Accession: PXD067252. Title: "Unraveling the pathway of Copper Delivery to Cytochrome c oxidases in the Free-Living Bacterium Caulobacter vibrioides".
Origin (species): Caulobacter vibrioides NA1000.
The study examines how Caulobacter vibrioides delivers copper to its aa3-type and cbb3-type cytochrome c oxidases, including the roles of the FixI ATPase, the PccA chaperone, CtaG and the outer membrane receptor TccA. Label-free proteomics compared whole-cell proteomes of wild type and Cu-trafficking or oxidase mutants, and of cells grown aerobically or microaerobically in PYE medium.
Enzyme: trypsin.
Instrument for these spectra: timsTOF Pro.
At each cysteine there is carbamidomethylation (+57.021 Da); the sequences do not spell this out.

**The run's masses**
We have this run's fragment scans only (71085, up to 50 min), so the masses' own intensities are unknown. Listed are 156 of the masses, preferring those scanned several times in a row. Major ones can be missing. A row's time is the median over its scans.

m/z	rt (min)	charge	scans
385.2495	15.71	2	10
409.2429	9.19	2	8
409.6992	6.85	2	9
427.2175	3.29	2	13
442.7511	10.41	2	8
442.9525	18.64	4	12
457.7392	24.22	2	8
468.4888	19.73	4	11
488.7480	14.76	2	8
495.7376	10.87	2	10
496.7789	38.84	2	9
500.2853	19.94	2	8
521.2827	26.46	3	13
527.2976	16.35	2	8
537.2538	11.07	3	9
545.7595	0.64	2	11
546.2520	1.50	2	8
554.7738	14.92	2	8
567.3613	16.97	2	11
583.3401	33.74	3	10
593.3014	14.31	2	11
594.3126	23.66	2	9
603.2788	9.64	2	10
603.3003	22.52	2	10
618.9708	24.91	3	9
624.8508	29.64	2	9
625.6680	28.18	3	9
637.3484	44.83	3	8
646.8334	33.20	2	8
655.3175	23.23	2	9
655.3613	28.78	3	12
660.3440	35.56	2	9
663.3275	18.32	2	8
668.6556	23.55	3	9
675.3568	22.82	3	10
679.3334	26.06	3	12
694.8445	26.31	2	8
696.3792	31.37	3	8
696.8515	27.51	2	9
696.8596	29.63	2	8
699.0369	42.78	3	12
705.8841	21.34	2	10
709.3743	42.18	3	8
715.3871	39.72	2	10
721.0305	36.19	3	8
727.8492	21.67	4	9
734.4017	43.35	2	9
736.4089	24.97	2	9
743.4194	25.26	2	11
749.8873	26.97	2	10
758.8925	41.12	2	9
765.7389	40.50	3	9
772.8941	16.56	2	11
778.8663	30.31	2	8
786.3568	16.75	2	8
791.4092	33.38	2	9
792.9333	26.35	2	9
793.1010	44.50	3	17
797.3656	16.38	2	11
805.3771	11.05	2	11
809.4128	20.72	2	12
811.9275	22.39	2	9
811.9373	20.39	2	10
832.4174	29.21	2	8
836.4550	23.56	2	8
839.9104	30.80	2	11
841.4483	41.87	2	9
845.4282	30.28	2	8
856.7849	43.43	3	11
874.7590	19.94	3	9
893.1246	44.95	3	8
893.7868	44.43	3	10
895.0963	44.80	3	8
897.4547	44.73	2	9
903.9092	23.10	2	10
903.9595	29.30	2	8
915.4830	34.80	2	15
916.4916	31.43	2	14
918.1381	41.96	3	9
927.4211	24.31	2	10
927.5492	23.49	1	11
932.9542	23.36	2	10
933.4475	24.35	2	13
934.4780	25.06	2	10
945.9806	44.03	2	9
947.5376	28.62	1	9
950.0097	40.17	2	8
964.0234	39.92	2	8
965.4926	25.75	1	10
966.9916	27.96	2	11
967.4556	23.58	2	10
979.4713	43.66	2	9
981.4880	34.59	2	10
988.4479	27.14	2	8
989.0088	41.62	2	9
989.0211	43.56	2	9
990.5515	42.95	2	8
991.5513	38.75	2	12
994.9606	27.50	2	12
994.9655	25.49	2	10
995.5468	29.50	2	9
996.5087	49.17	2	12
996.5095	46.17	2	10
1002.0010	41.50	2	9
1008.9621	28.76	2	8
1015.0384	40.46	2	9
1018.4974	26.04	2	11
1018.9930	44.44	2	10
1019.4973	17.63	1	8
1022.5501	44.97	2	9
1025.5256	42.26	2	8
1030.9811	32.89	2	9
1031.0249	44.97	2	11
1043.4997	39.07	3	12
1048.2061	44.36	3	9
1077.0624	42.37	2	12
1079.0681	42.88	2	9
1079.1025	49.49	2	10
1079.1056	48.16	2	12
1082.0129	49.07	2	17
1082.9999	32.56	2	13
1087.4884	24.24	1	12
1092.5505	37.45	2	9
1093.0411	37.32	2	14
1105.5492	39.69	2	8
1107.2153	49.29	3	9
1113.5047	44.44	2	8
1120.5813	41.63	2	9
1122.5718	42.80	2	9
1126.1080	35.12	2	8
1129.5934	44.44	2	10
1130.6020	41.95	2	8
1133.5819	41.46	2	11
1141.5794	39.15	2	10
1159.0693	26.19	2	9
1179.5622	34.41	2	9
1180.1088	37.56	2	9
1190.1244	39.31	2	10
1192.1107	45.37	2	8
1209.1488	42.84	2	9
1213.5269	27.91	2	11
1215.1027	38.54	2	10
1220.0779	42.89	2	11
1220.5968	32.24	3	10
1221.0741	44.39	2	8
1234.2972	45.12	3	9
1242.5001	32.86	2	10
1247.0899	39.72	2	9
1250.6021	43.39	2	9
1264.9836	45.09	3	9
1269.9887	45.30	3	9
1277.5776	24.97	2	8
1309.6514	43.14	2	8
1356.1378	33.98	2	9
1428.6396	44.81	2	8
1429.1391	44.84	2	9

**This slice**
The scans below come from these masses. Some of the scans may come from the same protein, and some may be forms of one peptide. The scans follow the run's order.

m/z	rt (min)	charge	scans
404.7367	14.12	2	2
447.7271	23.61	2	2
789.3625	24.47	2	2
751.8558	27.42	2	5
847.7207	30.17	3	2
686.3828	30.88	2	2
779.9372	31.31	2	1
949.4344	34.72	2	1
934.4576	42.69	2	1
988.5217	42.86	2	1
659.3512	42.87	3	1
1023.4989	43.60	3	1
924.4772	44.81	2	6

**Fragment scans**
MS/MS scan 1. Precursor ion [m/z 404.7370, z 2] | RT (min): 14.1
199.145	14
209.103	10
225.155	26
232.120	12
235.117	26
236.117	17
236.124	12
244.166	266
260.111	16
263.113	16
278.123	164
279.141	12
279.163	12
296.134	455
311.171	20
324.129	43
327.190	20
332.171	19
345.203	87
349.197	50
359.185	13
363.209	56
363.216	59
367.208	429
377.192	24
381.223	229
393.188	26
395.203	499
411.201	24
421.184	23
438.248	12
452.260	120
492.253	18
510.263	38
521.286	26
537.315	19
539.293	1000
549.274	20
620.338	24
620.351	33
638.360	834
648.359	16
Likeliest peptide: GLVSAHPK
Est. probability: 99%
Lower-ranked matches: none in contention
Protein: ABC transporter-associated protein SufB (sufB, A0A0H3C9H3)
Matched peaks:
y5 539.293
y6 638.360
internal VSAH 395.203
internal SAH 296.134
y2 244.166
y3 381.223
internal SAH-H2O 278.123
y4 452.260
y6-H2O 620.351
internal SAHP 393.188
y5-H2O 521.286
internal HP 235.117
y6-NH3++ 311.171
internal AH 209.103

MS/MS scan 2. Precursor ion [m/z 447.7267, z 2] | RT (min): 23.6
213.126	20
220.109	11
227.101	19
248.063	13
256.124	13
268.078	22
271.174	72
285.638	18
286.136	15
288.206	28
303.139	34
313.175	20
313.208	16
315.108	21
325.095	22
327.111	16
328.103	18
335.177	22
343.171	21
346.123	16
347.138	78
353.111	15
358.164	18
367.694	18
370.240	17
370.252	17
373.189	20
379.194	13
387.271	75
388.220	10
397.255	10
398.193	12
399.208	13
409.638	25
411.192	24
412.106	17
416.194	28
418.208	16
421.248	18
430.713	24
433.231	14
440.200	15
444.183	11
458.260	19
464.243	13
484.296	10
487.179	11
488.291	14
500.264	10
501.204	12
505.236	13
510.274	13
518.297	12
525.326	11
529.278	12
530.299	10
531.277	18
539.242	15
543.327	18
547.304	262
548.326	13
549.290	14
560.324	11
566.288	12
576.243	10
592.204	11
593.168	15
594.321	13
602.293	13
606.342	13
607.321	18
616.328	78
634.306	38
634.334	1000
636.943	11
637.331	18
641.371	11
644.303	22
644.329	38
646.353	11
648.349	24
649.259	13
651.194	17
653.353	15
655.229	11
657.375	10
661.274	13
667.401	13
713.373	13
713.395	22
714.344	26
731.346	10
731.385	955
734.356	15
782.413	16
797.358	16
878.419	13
Likeliest peptide: YPSCVLR
Est. probability: 99%
Lower-ranked matches: none in contention
Protein: ABC transporter-associated protein SufB (sufB, A0A0H3C9H3)
Matched peaks:
y5 634.334
y6 731.385
y4 547.304
internal SCV 347.138
y5-H2O 616.328
y3 387.271
y2-NH3 271.174
y2 288.206
internal CVL 373.189
y3-NH3 370.240
y6-H2O 713.373

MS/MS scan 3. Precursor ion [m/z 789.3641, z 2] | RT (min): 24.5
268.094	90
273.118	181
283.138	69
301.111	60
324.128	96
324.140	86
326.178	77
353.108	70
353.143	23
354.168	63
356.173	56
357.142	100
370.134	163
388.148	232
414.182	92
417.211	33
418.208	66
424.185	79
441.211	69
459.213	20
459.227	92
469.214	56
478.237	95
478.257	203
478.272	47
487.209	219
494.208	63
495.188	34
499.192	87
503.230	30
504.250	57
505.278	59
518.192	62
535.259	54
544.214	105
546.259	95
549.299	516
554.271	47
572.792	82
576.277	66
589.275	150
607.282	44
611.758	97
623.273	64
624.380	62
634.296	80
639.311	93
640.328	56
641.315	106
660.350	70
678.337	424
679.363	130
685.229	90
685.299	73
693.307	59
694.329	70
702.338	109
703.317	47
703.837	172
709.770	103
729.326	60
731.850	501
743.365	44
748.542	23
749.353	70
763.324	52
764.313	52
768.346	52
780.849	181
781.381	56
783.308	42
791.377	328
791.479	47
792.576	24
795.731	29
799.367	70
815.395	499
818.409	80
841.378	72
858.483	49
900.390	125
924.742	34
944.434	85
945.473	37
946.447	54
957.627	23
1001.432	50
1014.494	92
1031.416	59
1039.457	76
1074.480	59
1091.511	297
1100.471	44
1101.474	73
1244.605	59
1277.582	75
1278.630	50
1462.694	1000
Likeliest peptide: N[Deamidated]GQSVFEHEATTTR
Est. probability: 98%
Lower-ranked matches: none in contention
Protein: ABC transporter-associated protein SufB (sufB, A0A0H3C9H3)
Matched peaks:
y13 1462.694
y5 549.299
y13++ 731.850
y7 815.395
y6 678.337
y9 1091.511
b4 388.148
b5 487.209
y4 478.257
a3 273.118
precursor-NH3++ 780.849
b4-H2O 370.134
b8 900.390
y9++ 546.259
y11++ 639.311
y8 944.434
b6 634.296
y12-H2O++ 694.329
b3 301.111
b13-H2O++ 693.307
y9-NH3 1074.480
b7 763.324
b10 1100.471

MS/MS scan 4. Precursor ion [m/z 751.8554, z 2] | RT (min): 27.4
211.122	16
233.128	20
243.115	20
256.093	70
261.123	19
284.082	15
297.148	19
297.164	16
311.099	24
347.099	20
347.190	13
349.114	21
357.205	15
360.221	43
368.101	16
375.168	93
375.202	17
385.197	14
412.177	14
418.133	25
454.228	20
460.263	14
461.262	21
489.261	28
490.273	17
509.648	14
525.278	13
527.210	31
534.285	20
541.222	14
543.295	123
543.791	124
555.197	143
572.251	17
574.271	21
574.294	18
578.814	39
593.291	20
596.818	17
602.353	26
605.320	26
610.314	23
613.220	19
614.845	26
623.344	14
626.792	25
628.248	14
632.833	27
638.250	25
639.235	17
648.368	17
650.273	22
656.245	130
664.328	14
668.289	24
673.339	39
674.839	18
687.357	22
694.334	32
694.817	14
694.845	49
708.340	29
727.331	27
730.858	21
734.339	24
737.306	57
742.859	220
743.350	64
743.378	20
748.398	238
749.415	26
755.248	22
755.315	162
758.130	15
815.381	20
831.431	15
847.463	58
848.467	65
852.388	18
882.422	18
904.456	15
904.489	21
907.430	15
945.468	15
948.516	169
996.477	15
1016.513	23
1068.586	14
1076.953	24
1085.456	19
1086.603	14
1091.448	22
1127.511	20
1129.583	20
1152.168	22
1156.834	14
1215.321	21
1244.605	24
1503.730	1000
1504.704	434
Likeliest peptide: DCAAHTVPYIEAR
Est. probability: 99%
Lower-ranked matches: none in contention
Protein: ABC transporter-associated protein SufB (sufB, A0A0H3C9H3)
Matched peaks:
y6 748.398
precursor-H2O++ 742.859
y8 948.516
b7 755.315
b5 555.197
b6 656.245
y9++ isotope 543.791
y9++ 543.295
precursor-NH3++ 743.350
y7 847.463
b7-H2O 737.306
y10++ 578.814
y12++ 694.334
y11-H2O++ 605.320
b4 418.133
b3 347.099
y9-H2O++ 534.285
y3 375.202
a6 628.248
Further peaks fit a co-eluting peptide: MKDLNANDLEAAAK (2+, m/z 752.38): y4 360.221, b3 375.168, y6 602.353, y11 1129.583, y12 1244.605

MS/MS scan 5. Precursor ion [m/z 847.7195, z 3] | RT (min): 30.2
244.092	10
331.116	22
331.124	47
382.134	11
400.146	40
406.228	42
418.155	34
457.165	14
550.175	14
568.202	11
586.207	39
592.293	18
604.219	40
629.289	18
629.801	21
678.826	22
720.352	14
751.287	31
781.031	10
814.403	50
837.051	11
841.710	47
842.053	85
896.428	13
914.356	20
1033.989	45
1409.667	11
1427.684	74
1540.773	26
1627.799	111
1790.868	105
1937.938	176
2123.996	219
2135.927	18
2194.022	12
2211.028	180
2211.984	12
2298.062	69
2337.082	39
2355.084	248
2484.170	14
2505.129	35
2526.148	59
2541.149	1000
Likeliest peptide: GEGSSGEFYSIAVTNGHQQADTGTK
Est. probability: 99%
Lower-ranked matches: none in contention
Protein: ABC transporter-associated protein SufB (sufB, A0A0H3C9H3)
Matched peaks:
precursor 2541.149
y23 2355.084
y20 2123.996
y21 2211.028
y18 1937.938
y16 1627.799
y17 1790.868
y14 1427.684
y22 2298.062
y16++ 814.403
b4 331.124
precursor-H2O+++ 841.710
y19++ 1033.989
y4 406.228
b5-H2O 400.146
b7 604.219
b7-H2O 586.207
y23-H2O 2337.082
b5 418.155
b8 751.287
y15 1540.773
y13++ 678.826
b9 914.356
b21 2135.927
y12++ 629.289
y6 592.293
b6-H2O 457.165
y7 720.352
y14-H2O 1409.667
b3 244.092

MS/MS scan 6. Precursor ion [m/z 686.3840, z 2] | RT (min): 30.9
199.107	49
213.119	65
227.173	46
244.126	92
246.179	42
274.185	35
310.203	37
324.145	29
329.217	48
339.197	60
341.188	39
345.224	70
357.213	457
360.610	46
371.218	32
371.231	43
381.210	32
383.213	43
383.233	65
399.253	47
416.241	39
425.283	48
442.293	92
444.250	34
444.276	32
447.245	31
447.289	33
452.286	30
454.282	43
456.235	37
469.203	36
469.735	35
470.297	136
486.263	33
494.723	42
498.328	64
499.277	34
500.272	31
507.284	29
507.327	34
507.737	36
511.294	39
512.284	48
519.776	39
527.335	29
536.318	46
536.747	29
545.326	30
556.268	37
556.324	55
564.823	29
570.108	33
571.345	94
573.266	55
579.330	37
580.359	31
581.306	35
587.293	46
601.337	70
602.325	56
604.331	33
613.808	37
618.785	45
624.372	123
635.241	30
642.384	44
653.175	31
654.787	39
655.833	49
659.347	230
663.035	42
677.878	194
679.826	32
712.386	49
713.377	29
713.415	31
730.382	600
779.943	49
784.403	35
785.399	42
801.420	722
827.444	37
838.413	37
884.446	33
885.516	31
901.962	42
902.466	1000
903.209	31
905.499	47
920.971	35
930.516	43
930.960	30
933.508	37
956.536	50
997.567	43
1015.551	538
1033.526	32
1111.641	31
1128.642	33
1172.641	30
Likeliest peptide: SGVILTAAGQEAVR
Est. probability: 99%
Lower-ranked matches: none in contention
Protein: LysR-family transcriptional regulator (CCNA_03811, A0A0H3CCL0)
Matched peaks:
y9 902.466
y8 801.420
y7 730.382
y10 1015.551
b4 357.213
y6 659.347
b5 470.297
b7-H2O 624.372
b6 571.345
b3 244.126
y3 345.224
y5 602.325
a4 329.217
internal IL 227.173
b7 642.384
y2 274.185
y8-NH3 784.403
y10-H2O++ 499.277
y11 1128.642
b8 713.415
b5-H2O 452.286
y11++ 564.823

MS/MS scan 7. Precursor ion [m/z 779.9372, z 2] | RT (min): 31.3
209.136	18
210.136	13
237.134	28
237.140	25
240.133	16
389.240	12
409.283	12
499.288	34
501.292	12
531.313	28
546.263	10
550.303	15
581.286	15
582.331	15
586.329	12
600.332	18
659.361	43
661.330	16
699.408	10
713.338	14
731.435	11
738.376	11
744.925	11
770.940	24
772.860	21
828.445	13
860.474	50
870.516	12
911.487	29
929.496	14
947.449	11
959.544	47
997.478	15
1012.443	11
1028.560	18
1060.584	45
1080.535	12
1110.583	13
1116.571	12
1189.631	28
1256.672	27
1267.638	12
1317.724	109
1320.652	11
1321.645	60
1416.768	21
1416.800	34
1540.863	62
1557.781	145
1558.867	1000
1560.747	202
Likeliest peptide: AAVKETVETVAALEK
Est. probability: 99%
Lower-ranked matches: none in contention
Protein: ABC transporter-associated protein SufB (sufB, A0A0H3C9H3)
Matched peaks:
precursor 1558.867
y12 1317.724
y8 860.474
y9 959.544
y10 1060.584
y12++ 659.361
b5 499.288
y13 1416.800
b9-H2O 911.487
y11 1189.631
y5 531.313
precursor-H2O++ 770.940
b6 600.332
b10 1028.560
b11++ 550.303
b6-H2O 582.331
b9 929.496
b8 828.445
y3 389.240
y7 731.435
b7 699.408

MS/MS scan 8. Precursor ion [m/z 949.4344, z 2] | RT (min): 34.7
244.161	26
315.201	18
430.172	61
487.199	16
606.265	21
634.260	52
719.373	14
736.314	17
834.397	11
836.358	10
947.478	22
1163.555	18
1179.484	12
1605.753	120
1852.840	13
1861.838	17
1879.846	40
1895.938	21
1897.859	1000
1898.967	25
Likeliest peptide: YEHGFTTDIDQEFAPK
Est. probability: 99%
Lower-ranked matches: none in contention
Protein: ABC transporter-associated protein SufB (sufB, A0A0H3C9H3)
Matched peaks:
precursor 1897.859
y14 1605.753
b3 430.172
b5 634.260
y2 244.161
y8 947.478
a5 606.265
y10 1163.555
y3 315.201
b4 487.199
y6 719.373
b10 1179.484
y7 834.397
b7 836.358

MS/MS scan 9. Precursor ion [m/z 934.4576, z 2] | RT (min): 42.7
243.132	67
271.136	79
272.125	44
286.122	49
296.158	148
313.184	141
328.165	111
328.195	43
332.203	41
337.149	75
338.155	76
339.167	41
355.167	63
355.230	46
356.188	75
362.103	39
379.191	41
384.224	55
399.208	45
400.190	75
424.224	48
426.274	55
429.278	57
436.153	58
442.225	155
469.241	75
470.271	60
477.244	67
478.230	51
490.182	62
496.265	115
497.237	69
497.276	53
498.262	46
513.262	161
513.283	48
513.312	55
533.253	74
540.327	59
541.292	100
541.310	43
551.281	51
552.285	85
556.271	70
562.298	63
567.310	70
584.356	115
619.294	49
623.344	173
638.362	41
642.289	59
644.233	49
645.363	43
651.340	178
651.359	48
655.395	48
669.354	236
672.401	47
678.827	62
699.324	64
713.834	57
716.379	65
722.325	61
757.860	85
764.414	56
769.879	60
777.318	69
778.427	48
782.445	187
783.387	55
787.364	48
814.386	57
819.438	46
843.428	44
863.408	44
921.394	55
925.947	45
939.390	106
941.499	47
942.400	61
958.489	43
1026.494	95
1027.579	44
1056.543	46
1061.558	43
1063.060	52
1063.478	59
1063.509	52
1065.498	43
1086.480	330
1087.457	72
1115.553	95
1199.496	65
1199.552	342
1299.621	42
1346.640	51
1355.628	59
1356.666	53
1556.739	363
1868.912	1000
Likeliest peptide: ELAQAGVIFCSMSEAVR
Est. probability: 90%
Lower-ranked matches: none in contention
Protein: ABC transporter-associated protein SufB (sufB, A0A0H3C9H3)
Matched peaks:
y10 1199.552
y9 1086.480
b7 669.354
b8 782.445
b7-H2O 651.340
b5 513.262
b4 442.225
b3-H2O 296.158
internal LAQ 313.184
y8 939.390
b6-H2O 552.285
internal AQA 271.136
internal QAGV 356.188
b2 243.132
y12 1355.628
y13++ 713.834
b8-H2O 764.414
y8-H2O 921.394
b4-H2O 424.224
precursor-NH3++ 925.947
y3-NH3 328.195

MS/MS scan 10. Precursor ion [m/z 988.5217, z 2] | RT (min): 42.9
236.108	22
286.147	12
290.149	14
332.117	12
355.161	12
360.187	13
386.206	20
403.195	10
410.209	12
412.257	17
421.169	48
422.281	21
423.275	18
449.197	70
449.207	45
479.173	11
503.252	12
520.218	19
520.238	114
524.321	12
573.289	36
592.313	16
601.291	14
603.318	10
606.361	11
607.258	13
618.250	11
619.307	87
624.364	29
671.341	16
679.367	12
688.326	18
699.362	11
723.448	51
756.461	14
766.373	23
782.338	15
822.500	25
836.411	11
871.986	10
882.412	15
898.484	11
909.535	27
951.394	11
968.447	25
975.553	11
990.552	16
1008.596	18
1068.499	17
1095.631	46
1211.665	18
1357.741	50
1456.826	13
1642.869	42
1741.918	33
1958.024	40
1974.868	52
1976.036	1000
Likeliest peptide: YAVDAVFDSVSVVTTFKK
Est. probability: 99%
Lower-ranked matches: none in contention
Protein: ABC transporter-associated protein SufB (sufB, A0A0H3C9H3)
Matched peaks:
precursor 1976.036
b5 520.238
b6 619.307
y6 723.448
y12 1357.741
y10 1095.631
b4 449.207
y15 1642.869
y16 1741.918
y5 624.364
y8 909.535
b9 968.447
y7 822.500
b7 766.373
y3 422.281
y9 1008.596
b6-H2O 601.291
y13 1456.826
y12++ 679.367
y17-NH3++ 898.484
y5-H2O 606.361

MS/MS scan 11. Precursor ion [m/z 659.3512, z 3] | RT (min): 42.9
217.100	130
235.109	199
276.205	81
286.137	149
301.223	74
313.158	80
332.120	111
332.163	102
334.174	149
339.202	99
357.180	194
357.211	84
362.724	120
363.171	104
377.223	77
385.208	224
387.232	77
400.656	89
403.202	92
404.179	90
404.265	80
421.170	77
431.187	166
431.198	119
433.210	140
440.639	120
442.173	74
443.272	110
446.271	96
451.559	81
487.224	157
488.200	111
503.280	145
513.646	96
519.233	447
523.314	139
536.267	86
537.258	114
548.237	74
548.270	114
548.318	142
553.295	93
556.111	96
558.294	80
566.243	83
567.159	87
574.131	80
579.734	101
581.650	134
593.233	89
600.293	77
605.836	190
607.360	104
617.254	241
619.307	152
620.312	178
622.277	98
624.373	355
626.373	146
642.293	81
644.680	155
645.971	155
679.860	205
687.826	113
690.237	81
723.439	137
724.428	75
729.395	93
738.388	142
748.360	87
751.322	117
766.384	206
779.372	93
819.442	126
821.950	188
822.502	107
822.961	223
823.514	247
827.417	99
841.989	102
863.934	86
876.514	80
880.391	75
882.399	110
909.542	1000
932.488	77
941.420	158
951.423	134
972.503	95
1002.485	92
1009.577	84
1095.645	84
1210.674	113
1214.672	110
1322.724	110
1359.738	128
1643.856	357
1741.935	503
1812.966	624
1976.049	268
Same neutral mass as scan 10, in a different charge state and at about the same time. The peaks in common include scan 10's b6, b7, y5, y6, y7, y8, y10 and y16.
Likeliest peptide: YAVDAVFDSVSVVTTFKK
Est. probability: 99%
Lower-ranked matches: none in contention
Protein: ABC transporter-associated protein SufB (sufB, A0A0H3C9H3)
Matched peaks:
y8 909.542
y17 1812.966
y16 1741.935
y5 624.373
internal VDAV 385.208
b7 766.384
b2 235.109
y11++ 605.836
y15++ 821.950
b4-H2O 431.187
b6 619.307
b3 334.174
y10++ 548.318
internal DAVF 433.210
y4 523.314
y6 723.439
b2-H2O 217.100
y11 1210.674
y7 822.502
y8-H2O++ 446.271
b7-H2O 748.360
y10 1095.645
y3-H2O 404.265

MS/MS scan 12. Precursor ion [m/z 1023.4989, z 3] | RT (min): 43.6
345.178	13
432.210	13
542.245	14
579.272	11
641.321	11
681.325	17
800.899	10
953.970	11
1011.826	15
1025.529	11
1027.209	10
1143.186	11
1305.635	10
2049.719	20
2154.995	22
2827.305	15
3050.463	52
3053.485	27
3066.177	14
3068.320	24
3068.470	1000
Likeliest peptide: ETVETVAALEKYEHGFTTDIDQEFAPK
Est. probability: 60%
Lower-ranked matches: anything else (40%)
Protein: ABC transporter-associated protein SufB (sufB, A0A0H3C9H3), if the peptide is right
Matched peaks:
precursor 3068.470
y18 2154.995
b5-H2O 542.245
b10-H2O 1025.529
b6-H2O 641.321
y23++ 1305.635
b14++ 800.899

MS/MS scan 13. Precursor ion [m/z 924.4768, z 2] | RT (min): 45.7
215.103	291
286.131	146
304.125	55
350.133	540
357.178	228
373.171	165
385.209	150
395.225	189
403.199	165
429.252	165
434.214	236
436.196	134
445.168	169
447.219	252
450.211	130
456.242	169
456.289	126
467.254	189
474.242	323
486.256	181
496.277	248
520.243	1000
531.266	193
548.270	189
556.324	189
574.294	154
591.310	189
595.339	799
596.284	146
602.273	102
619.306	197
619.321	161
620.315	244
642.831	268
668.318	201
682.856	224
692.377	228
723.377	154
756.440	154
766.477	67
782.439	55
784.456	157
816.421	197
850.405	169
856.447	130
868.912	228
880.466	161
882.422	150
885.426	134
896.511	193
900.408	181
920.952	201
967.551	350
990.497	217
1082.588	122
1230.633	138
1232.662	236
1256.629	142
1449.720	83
Compared with scan 10, the neutral mass is about 128.09 Da lighter. Shared peaks include that scan's b5 and b6. Shifted by that mass: that scan's y5 to 496.277 (y4 here), y10 to 967.551 (y9 here).
Likeliest peptide: YAVDAVFDSVSVVTTFK
Est. probability: 90%
Lower-ranked matches: none in contention
Protein: ABC transporter-associated protein SufB (sufB, A0A0H3C9H3)
Matched peaks:
b5 520.243
y5 595.339
internal FDS 350.133
y9 967.551
y4 496.277
internal AVDA 357.178
b6 619.306
y3 395.225
a6 591.310
internal VDAV 385.209
y10 1082.588

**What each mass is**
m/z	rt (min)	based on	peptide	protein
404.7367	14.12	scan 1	GLVSAHPK	sufB
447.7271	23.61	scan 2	YPSCVLR	sufB
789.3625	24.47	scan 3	N[Deamidated]GQSVFEHEATTTR	sufB
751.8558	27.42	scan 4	DCAAHTVPYIEAR	sufB
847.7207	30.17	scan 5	GEGSSGEFYSIAVTNGHQQADTGTK	sufB
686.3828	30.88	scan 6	SGVILTAAGQEAVR	LysR-family transcriptional regulator (A0A0H3CCL0)
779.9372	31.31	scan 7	AAVKETVETVAALEK	sufB
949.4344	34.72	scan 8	YEHGFTTDIDQEFAPK	sufB
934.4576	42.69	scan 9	ELAQAGVIFCSMSEAVR	sufB
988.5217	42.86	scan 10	YAVDAVFDSVSVVTTFKK	sufB
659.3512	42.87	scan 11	YAVDAVFDSVSVVTTFKK	sufB
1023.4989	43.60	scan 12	ETVETVAALEKYEHGFTTDIDQEFAPK (uncertain)	sufB, if the peptide is right
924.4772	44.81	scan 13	YAVDAVFDSVSVVTTFK	sufB

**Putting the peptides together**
- Scans 1, 2, 3, 4, 5, 7, 8, 9, 10, 11 and 13: 10 peptides of ABC transporter-associated protein SufB (sufB, A0A0H3C9H3). These scans cover residues 2-32, 132-166, 323-354, 382-389 and 407-433 of its 489 residues. Scan 12 may belong here too.